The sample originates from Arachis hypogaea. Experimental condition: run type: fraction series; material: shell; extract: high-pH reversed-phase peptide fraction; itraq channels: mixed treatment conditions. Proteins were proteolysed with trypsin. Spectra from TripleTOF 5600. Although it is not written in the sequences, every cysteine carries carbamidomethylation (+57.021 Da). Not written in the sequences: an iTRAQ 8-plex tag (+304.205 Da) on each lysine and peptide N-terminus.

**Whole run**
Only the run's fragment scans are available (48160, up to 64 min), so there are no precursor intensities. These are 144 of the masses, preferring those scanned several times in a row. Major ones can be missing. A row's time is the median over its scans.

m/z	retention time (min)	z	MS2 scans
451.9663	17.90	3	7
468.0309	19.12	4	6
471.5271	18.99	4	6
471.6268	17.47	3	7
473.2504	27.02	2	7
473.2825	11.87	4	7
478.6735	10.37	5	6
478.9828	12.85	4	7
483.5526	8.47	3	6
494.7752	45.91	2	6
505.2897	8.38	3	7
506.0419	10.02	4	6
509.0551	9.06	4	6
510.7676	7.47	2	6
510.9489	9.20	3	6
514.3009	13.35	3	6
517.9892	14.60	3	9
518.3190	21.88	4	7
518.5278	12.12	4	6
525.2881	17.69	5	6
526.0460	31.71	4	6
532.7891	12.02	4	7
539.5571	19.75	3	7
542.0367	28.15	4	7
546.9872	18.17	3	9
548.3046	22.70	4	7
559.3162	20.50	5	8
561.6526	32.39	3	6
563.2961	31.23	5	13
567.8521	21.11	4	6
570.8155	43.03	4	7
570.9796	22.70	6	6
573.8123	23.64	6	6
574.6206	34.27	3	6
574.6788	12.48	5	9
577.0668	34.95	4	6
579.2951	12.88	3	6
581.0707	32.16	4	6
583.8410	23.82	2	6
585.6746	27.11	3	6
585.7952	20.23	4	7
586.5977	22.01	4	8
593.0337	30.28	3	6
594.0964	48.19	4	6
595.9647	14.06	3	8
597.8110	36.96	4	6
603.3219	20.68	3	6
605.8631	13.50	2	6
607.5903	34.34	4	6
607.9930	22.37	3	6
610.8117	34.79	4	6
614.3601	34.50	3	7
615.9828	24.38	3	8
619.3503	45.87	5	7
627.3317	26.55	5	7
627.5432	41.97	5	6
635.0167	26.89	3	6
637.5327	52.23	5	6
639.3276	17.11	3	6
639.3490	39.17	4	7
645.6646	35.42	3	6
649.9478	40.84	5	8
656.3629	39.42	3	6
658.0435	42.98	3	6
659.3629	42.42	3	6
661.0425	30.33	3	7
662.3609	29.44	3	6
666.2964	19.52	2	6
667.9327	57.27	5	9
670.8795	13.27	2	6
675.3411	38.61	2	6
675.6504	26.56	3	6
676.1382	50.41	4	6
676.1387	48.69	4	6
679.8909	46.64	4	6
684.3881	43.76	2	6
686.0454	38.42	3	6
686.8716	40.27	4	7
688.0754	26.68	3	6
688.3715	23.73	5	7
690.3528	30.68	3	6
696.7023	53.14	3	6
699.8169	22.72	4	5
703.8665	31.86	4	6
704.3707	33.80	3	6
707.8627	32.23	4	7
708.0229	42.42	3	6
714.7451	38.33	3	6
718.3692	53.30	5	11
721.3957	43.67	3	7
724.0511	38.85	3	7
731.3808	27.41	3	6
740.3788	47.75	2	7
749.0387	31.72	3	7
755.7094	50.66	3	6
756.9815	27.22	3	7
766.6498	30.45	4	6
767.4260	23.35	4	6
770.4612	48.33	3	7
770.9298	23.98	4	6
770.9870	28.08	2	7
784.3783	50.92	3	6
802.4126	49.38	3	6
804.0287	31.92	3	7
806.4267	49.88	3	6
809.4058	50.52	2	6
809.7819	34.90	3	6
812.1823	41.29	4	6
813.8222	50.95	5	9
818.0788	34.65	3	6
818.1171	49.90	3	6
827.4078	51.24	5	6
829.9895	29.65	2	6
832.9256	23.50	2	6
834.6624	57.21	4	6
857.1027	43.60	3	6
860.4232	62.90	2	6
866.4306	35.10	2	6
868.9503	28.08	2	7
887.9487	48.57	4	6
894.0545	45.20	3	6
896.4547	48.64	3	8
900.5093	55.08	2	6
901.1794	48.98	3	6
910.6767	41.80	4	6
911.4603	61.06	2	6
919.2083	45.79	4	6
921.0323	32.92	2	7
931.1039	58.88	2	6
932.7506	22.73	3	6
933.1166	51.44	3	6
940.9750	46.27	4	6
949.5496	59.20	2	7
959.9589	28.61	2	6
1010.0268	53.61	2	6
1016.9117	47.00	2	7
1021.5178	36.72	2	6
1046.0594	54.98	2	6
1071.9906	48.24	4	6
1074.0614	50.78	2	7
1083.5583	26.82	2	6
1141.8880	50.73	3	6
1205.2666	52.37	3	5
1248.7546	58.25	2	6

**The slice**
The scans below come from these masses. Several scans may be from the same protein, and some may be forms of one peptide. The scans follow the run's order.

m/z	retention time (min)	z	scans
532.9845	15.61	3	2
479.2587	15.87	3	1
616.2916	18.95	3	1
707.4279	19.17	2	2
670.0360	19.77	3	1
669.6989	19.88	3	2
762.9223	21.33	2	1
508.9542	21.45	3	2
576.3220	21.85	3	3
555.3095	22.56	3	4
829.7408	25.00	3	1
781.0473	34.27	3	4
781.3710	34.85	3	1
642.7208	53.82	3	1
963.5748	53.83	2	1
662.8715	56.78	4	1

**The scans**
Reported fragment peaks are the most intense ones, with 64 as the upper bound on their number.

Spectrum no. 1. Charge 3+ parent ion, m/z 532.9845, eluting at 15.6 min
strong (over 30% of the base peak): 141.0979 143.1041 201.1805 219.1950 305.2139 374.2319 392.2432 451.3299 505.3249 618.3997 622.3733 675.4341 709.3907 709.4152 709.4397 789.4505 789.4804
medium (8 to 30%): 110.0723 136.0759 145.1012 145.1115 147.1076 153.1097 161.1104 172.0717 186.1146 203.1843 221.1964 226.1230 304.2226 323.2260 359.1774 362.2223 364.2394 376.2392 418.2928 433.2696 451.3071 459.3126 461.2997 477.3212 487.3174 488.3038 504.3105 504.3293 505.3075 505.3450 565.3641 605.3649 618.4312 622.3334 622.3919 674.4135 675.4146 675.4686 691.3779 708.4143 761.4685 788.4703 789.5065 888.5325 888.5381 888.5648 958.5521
Putative peptide: SLLGNVSGNK
Reliability: very strong
Protein: Band 7 domain-containing protein (Ahy_A02g009817, A0A445EIG7)
Peak identities:
305.2139: tag ion
392.2432: b1
487.3174: b2-H2O
505.3249: b2
565.3641: y2
605.3649: y3-NH3
622.3733: y3
675.4341: b4
709.4152: y4
789.4804: b5
888.5381: b6
958.5521: b7-NH3

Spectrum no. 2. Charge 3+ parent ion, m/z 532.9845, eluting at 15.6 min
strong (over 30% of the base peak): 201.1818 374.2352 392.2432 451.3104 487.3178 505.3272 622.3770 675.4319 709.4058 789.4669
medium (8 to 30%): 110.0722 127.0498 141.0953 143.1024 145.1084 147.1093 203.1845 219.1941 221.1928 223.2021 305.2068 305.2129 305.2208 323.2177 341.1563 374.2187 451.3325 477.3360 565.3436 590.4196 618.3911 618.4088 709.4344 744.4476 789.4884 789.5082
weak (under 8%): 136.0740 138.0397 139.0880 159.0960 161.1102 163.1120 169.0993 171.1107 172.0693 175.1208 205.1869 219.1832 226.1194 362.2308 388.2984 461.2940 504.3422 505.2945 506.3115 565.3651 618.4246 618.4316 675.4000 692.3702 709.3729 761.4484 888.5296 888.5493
Same precursor as scan 1 and at about the same time. Shared peaks include that scan's b1, b2, b4, b5, b6, y2, y3 and y4.
Putative peptide: SLLGNVSGNK
Reliability: very strong
Protein: Band 7 domain-containing protein (Ahy_A02g009817, A0A445EIG7)
Peak identities:
171.1107: internal-LG
172.0693: internal-GN
305.2129: tag ion
392.2432: b1
451.3104: y1
477.3360: a2
487.3178: b2-H2O
505.3272: b2
565.3651: y2
590.4196: a3
618.4088: b3
622.3770: y3
675.4319: b4
709.4058: y4
789.4669: b5
888.5493: b6

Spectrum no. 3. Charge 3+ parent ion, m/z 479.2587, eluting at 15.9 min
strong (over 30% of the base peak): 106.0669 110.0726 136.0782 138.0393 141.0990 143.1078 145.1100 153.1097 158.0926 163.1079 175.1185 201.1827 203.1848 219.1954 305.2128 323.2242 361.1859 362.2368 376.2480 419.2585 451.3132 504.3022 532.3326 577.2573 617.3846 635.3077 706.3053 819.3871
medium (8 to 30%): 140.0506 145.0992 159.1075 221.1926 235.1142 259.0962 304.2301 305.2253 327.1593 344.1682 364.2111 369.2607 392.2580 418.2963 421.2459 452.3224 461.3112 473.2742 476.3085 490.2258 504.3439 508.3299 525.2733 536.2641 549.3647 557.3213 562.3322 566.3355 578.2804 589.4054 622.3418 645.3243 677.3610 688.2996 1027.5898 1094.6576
Putative peptide: AQILESEGER
Reliability: very strong
Protein: Band 7 domain-containing protein (Ahy_A02g009817, A0A445EIG7)
Peak identities:
158.0926: y1-NH3
175.1185: y1
305.2128: tag ion
361.1859: y3
376.2480: b1
476.3085: a2
490.2258: y4
504.3022: b2
577.2573: y5
589.4054: a3
617.3846: b3
688.2996: y6-H2O
706.3053: y6
819.3871: y7

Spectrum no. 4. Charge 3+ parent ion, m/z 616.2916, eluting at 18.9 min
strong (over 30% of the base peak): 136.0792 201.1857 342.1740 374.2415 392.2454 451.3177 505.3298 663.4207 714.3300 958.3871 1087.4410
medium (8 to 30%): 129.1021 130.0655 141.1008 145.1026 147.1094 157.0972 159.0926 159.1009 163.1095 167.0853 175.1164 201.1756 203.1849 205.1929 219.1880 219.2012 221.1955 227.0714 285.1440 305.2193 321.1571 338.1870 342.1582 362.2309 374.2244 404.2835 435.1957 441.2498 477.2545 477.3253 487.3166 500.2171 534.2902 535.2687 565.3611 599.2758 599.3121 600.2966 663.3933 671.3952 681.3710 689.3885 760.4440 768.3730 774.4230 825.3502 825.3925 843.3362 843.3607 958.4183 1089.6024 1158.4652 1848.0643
Putative peptide: SIPSAEDEDFNYR
Reliability: very strong
Protein: Photosynthesis system II assembly factor Ycf48/Hcf136-like domain-containing protein (Ahy_B03g067815, A0A445A7Z3)
Peak identities:
175.1164: y1
321.1571: y2-NH3
338.1870: y2
392.2454: b1
435.1957: y3-NH3
477.3253: a2
487.3166: b2-H2O
505.3298: b2
671.3952: b4-H2O
714.3300: y5
760.4440: b5
825.3502: y6-H2O
843.3607: y6
958.3871: y7
1087.4410: y8
1158.4652: y9

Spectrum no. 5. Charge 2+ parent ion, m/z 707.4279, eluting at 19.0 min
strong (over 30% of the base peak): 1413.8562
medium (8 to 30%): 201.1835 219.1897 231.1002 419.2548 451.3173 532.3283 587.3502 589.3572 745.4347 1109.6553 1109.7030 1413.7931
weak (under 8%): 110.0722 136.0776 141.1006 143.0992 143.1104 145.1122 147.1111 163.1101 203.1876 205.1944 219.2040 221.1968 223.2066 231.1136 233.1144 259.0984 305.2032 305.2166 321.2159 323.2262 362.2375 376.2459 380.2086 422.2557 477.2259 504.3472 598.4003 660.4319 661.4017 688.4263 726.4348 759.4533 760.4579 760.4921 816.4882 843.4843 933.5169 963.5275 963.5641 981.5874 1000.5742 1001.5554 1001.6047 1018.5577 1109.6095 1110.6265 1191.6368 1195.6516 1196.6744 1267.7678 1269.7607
Putative peptide: GGLGVGAFK
Reliability: strong
Protein: 40S ribosomal protein (Ahy_A04g017556, A0A445DBF3)
Peak identities:
362.2375: b1
419.2548: b2
451.3173: y1
504.3472: a3
589.3572: b4
660.4319: a5
688.4263: b5
726.4348: y4
816.4882: b7
963.5641: b8
1413.8562: precursor

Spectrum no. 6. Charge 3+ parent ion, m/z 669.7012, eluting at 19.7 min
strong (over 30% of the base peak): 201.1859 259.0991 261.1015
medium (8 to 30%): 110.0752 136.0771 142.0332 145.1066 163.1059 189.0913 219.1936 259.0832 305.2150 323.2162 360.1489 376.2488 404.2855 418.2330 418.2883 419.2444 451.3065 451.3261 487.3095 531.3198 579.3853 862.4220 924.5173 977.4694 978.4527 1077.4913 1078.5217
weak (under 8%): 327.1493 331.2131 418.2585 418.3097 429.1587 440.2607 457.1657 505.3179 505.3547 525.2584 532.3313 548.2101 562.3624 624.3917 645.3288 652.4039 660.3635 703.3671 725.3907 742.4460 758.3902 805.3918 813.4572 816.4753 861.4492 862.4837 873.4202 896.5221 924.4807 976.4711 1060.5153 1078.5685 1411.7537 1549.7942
Putative peptide: ISFSGQVQNYQK
Reliability: strong
Protein: GDSL esterase/lipase (Ahy_A10g051274, A0A445BCB9)
Peak identities:
136.0771: immonium Y
305.2150: tag ion
451.3261: y1
562.3624: y2-NH3
579.3853: y2
652.4039: b3
742.4460: y3
896.5221: a6
924.5173: b6

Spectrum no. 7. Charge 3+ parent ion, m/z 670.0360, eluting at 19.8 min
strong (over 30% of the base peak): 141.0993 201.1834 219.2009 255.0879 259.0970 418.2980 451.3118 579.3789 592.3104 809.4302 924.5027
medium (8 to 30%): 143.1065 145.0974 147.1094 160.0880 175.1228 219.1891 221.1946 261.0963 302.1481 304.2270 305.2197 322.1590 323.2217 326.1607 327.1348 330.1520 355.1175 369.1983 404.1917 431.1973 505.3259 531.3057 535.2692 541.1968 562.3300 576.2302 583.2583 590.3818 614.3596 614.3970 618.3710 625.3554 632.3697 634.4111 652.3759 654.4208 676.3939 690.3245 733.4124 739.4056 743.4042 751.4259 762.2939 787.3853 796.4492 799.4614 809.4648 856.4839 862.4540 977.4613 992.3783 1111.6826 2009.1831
Putative peptide: ISFSGQVQNYQK isolated at M+1
Reliability: very strong
Protein: GDSL esterase/lipase (Ahy_A10g051274, A0A445BCB9)
Peak identities:
418.2980: b1
451.3118: y1
505.3259: b2
579.3789: y2
796.4492: b5
856.4839: y4
924.5027: b6

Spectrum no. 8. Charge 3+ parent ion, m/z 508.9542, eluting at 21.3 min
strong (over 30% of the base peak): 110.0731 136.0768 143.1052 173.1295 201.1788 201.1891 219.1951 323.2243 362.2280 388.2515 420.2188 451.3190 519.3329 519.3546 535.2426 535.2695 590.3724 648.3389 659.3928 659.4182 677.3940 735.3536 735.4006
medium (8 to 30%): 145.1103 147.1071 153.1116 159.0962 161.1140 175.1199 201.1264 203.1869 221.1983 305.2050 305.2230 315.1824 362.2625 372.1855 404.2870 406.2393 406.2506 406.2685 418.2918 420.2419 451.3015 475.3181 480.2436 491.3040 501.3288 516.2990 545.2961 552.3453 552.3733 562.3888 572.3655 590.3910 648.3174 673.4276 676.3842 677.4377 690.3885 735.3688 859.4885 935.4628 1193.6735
Putative peptide: TLASISLDSSAR
Reliability: very strong
Protein: Uncharacterized protein (Ahy_A04g020111, A0A445DH35)
Peak identities:
175.1199: y1
315.1824: y3-H2O
420.2188: y4
501.3288: b2-H2O
519.3546: b2
535.2426: y5
562.3888: a3
572.3655: b3-H2O
590.3724: b3
648.3389: y6
659.3928: b4-H2O
735.3688: y7
935.4628: y9

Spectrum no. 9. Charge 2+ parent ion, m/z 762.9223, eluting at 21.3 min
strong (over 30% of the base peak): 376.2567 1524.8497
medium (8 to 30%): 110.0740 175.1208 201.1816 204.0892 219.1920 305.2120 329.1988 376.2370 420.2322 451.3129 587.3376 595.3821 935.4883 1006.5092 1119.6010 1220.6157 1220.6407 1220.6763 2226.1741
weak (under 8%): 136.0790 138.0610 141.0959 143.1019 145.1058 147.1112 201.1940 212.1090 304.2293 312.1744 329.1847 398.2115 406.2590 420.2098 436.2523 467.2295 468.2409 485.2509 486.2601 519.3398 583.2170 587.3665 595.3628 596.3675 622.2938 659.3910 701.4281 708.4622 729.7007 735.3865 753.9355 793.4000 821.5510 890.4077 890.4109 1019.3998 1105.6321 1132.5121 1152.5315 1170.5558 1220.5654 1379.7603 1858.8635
Putative peptide: TLASISLDSSAR
Reliability: strong
Protein: Uncharacterized protein (Ahy_A04g020111, A0A445DH35)
Peak identities:
175.1208: y1
305.2120: tag ion
406.2590: b1
468.2409: y9++
519.3398: b2
659.3910: b4-H2O
753.9355: precursor-H2O++
935.4883: y9
1006.5092: y10
1105.6321: b8
1119.6010: y11
1524.8497: precursor

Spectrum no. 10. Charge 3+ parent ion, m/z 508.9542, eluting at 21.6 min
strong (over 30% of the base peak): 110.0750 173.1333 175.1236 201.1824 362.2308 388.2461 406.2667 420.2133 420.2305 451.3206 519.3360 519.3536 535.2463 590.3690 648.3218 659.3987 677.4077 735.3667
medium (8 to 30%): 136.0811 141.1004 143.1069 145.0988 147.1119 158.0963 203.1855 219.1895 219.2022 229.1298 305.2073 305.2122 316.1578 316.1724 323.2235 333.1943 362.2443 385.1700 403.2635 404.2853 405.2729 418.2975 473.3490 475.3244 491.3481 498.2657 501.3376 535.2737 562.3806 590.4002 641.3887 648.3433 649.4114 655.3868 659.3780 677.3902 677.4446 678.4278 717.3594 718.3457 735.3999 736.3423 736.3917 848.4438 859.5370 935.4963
The same precursor as scan 8 and at about the same time. The peaks in common include scan 8's y4, y5 and y7.
Putative peptide: TLASISLDSSAR
Reliability: very strong
Protein: Uncharacterized protein (Ahy_A04g020111, A0A445DH35)
Peak identities:
229.1298: y2-NH3
305.2122: tag ion
316.1578: y3-NH3
333.1943: y3
406.2667: b1
420.2133: y4
491.3481: a2
501.3376: b2-H2O
519.3360: b2
535.2463: y5
562.3806: a3
648.3218: y6
659.3987: b4-H2O
677.4077: b4
717.3594: y7-H2O
718.3457: y7-NH3
735.3667: y7
848.4438: y8
935.4963: y9

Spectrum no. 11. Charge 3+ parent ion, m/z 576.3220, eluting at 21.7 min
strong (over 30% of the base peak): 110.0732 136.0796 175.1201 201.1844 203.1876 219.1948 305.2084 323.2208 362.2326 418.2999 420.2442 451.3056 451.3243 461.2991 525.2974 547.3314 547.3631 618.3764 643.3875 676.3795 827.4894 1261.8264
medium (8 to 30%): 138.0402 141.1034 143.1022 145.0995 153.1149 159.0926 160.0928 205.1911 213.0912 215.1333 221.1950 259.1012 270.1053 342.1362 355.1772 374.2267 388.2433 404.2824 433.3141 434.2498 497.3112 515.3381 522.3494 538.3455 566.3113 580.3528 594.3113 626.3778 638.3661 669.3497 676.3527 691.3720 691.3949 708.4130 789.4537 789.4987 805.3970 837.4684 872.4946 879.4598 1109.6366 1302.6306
Putative peptide: LEEITEQEK
Reliability: very strong
Protein: Alpha-1,4 glucan phosphorylase (Ahy_B01g051884, A0A445AN05)
Peak identities:
305.2084: tag ion
418.2999: b1
451.3243: y1
547.3314: b2
580.3528: y2
676.3795: b3
691.3949: y3-NH3
708.4130: y3
789.4537: b4
837.4684: y4
872.4946: b5-H2O

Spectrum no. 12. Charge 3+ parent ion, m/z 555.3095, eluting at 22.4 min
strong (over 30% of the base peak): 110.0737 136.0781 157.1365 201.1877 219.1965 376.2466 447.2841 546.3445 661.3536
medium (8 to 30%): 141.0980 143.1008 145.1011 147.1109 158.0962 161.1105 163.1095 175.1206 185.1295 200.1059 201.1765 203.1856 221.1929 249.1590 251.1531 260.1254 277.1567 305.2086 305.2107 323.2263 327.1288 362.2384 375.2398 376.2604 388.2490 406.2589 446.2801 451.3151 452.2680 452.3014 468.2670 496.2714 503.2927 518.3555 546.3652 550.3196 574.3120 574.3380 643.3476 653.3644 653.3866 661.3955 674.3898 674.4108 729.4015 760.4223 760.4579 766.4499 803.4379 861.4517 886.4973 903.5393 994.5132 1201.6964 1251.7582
Putative peptide: AAVQETVSATLNR
Reliability: very strong
Protein: Photosynthesis system II assembly factor Ycf48/Hcf136-like domain-containing protein (Ahy_B03g067815, A0A445A7Z3)
Peak identities:
175.1206: y1
260.1254: internal-SAT
305.2107: tag ion
376.2466: b1
447.2841: b2
503.2927: y4
518.3555: a3
546.3652: b3
574.3380: y5
643.3476: y6-H2O
661.3536: y6
674.4108: b4
760.4223: y7
886.4973: b6-H2O

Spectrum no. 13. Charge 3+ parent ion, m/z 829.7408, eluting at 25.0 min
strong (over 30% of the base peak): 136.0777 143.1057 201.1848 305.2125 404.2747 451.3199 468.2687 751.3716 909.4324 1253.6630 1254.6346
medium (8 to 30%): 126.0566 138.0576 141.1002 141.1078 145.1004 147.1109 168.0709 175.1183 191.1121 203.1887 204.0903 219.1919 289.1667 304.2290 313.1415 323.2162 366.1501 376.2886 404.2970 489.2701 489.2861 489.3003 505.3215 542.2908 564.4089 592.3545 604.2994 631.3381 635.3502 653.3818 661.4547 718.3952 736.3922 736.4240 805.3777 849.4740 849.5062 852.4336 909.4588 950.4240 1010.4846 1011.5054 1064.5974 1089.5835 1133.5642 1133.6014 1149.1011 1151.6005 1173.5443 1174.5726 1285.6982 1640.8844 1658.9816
Putative peptide: TVSSGISGASYYTGTFN[+0.9840]TVNR
Reliability: strong
Protein: Photosynthesis system II assembly factor Ycf48/Hcf136-like domain-containing protein (Ahy_B03g067815, A0A445A7Z3)
Peak identities:
136.0777: immonium Y
175.1183: y1
289.1667: y2
305.2125: tag ion
489.2701: y4
505.3215: b2
592.3545: b3
604.2994: y5
718.3952: b5-H2O
736.4240: b5
751.3716: y6
849.5062: b6
852.4336: y7
909.4324: y8
1010.4846: y9
1064.5974: b9
1133.6014: b10-H2O
1151.6005: b10
1173.5443: y10

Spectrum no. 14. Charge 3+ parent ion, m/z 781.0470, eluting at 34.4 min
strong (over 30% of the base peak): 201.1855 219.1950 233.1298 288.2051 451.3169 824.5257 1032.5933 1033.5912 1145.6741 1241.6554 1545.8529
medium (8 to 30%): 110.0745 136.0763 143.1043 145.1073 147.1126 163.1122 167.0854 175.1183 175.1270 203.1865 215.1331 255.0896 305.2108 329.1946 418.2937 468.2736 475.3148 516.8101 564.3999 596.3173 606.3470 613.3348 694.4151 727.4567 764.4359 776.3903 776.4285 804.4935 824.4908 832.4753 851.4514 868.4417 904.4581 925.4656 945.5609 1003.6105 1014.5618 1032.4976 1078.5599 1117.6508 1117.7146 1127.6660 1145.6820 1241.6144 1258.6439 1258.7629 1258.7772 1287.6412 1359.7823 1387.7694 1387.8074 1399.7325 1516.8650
Putative peptide: LGMFDGEPSAQQYGNLGPR
Reliability: very strong
Protein: Fibronectin type III-like domain-containing protein (Ahy_B04g070162, A0A444ZFA5)
Peak identities:
136.0763: immonium Y
175.1183: y1
305.2108: tag ion
329.1946: y3
418.2937: b1
475.3148: b2
596.3173: y6-NH3
606.3470: b3
613.3348: y6
776.3903: y7
868.4417: b5
904.4581: y8
925.4656: b6
1032.4976: y9
1287.6412: y12
Looks chimeric with: RLEELSLLEQPYIK [z=3] - y1 451.3169, y2 564.3999, y3 727.4567, b4 832.4753, b5 945.5609, b6 1032.5933, b7 1145.6741, b8 1258.7629, b9 1387.8074

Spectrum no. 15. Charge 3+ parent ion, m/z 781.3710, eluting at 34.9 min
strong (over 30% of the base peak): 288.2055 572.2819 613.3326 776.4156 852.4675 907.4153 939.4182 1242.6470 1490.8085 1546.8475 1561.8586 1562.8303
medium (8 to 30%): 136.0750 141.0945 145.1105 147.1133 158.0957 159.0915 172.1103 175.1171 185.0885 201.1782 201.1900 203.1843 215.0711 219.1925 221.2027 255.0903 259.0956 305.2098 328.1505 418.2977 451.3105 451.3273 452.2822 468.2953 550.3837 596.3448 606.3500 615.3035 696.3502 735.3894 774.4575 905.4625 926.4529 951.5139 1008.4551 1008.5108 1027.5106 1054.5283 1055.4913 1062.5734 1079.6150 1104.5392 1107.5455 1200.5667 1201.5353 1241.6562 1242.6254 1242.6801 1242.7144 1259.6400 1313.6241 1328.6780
Against scan 14, the neutral mass is about 0.97 Da heavier. The peaks in common include scan 14's b1, b3, y1 and y6.
Putative peptide: LGMFDGEPSAQQ[+0.9840]YGNLGPR
Reliability: weak
Competing matches: LGMFDGEPSAQ[+0.9840]QYGNLGPR, very weak
Localization is not certain.
Protein: Fibronectin type III-like domain-containing protein (Ahy_B04g070162, A0A444ZFA5), if the peptide is right
Peak identities (first sequence):
136.0750: immonium Y
175.1171: y1
305.2098: tag ion
418.2977: b1
606.3500: b3
613.3326: y6
776.4156: y7
905.4625: y8
1054.5283: b7
1104.5392: y10

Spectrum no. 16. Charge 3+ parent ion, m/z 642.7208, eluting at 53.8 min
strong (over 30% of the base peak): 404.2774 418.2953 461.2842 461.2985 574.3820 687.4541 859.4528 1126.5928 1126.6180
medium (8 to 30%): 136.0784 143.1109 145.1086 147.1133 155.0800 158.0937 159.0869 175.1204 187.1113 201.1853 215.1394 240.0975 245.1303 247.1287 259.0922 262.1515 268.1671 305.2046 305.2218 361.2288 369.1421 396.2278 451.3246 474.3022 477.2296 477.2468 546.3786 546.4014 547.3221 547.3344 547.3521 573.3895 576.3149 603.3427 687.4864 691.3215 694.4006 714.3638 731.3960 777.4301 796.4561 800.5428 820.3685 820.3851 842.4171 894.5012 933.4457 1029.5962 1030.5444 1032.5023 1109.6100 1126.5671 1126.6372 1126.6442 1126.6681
Putative peptide: VGLLLPGLQQELVSR
Reliability: very strong
Protein: Fibronectin type III-like domain-containing protein (Ahy_B04g070162, A0A444ZFA5)
Peak identities:
158.0937: y1-NH3
175.1204: y1
262.1515: y2
404.2774: b1
461.2985: b2
474.3022: y4
546.4014: a3
574.3820: b3
603.3427: y5
687.4541: b4
714.3638: y6-NH3
731.3960: y6
800.5428: b5
842.4171: y7-NH3
859.4528: y7
1109.6100: y10-NH3
1126.6180: y10

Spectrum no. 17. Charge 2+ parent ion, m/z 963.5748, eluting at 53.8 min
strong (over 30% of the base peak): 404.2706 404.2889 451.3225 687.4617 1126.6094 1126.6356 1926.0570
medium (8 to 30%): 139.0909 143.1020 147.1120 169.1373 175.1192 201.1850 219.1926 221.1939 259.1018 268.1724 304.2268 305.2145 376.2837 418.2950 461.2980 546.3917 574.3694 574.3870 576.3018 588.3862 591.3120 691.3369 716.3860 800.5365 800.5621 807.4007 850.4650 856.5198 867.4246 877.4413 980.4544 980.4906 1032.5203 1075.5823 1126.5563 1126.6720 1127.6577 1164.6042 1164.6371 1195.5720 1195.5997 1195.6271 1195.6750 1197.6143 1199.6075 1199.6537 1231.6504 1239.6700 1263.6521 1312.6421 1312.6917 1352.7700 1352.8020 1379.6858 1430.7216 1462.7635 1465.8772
The same neutral mass as scan 16, at another charge and at about the same time. The peaks in common include scan 16's b2, b3, b4, y1 and y10.
Putative peptide: VGLLLPGLQQELVSR
Reliability: strong
Protein: Fibronectin type III-like domain-containing protein (Ahy_B04g070162, A0A444ZFA5)
Peak identities:
175.1192: y1
305.2145: tag ion
376.2837: a1
404.2889: b1
461.2980: b2
546.3917: a3
574.3870: b3
687.4617: b4
800.5621: b5
1126.6094: y10
1352.8020: y12
1465.8772: y13

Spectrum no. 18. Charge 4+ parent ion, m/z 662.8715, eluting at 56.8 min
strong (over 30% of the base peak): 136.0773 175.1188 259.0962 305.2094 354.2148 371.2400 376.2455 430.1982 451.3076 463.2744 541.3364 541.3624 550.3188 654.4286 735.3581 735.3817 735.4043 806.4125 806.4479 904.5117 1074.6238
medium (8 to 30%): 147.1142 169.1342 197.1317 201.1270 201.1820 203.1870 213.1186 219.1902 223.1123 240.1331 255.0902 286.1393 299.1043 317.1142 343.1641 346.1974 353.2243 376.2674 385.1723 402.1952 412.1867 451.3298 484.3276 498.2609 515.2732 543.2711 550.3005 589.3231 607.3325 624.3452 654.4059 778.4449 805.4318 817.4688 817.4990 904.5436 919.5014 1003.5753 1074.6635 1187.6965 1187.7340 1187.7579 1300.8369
Putative peptide: ASSGQAISGGDLIIAVSYLGIPVR
Reliability: very strong
Protein: MD-2-related lipid-recognition domain-containing protein (Ahy_A03g015757, A0A445E1E3)
Peak identities:
136.0773: immonium Y
175.1188: y1
286.1393: internal-GDL
305.2094: tag ion
354.2148: y3-NH3
371.2400: y3
376.2455: b1
463.2744: b2
484.3276: y4
541.3364: y5
550.3188: b3
589.3231: b4-H2O
607.3325: b4
654.4286: y6
735.4043: b5
806.4125: b6
817.4990: y7
904.5117: y8
919.5014: b7
1003.5753: y9
1074.6238: y10
1187.6965: y11

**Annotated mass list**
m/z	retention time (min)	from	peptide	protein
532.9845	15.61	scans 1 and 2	SLLGNVSGNK	Band 7 domain-containing protein (A0A445EIG7)
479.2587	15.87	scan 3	AQILESEGER	Band 7 domain-containing protein (A0A445EIG7)
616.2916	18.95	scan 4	SIPSAEDEDFNYR	Photosynthesis system II assembly factor Ycf48/Hcf136-like domain-containing protein (A0A445A7Z3)
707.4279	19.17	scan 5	GGLGVGAFK	40S ribosomal protein (A0A445DBF3)
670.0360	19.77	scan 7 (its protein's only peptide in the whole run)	ISFSGQVQNYQK isolated at M+1	GDSL esterase/lipase (A0A445BCB9) (rests on one peptide)
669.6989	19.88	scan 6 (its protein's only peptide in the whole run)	ISFSGQVQNYQK	GDSL esterase/lipase (A0A445BCB9) (rests on one peptide)
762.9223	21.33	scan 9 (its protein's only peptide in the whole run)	TLASISLDSSAR	Uncharacterized protein (A0A445DH35) (rests on one peptide)
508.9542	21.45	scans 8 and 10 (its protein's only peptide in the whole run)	TLASISLDSSAR	Uncharacterized protein (A0A445DH35) (rests on one peptide)
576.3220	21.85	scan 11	LEEITEQEK	Alpha-1,4 glucan phosphorylase (A0A445AN05)
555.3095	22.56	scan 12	AAVQETVSATLNR	Photosynthesis system II assembly factor Ycf48/Hcf136-like domain-containing protein (A0A445A7Z3)
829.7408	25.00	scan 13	TVSSGISGASYYTGTFN[+0.9840]TVNR	Photosynthesis system II assembly factor Ycf48/Hcf136-like domain-containing protein (A0A445A7Z3)
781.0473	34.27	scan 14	LGMFDGEPSAQQYGNLGPR	Fibronectin type III-like domain-containing protein (A0A444ZFA5)
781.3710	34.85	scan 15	LGMFDGEPSAQQ[+0.9840]YGNLGPR (uncertain)	Fibronectin type III-like domain-containing protein (A0A444ZFA5), if the peptide is right
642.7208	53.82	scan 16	VGLLLPGLQQELVSR	Fibronectin type III-like domain-containing protein (A0A444ZFA5)
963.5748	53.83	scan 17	VGLLLPGLQQELVSR	Fibronectin type III-like domain-containing protein (A0A444ZFA5)
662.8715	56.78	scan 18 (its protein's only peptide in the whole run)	ASSGQAISGGDLIIAVSYLGIPVR	MD-2-related lipid-recognition domain-containing protein (A0A445E1E3) (rests on one peptide)

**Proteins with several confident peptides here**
- Scans 1, 2 and 3: 2 peptides of Band 7 domain-containing protein (Ahy_A02g009817, A0A445EIG7). These scans cover residues 249-258 and 354-363 of its 412 residues.
- Scans 4, 12 and 13: 3 peptides of Photosynthesis system II assembly factor Ycf48/Hcf136-like domain-containing protein (Ahy_B03g067815, A0A445A7Z3). These scans cover residues 147-159 and 234-267 of its 416 residues.
- Scans 14, 16 and 17: 2 peptides of Fibronectin type III-like domain-containing protein (Ahy_B04g070162, A0A444ZFA5). These scans cover residues 430-448 and 572-586 of its 841 residues. Scan 15 may belong here too.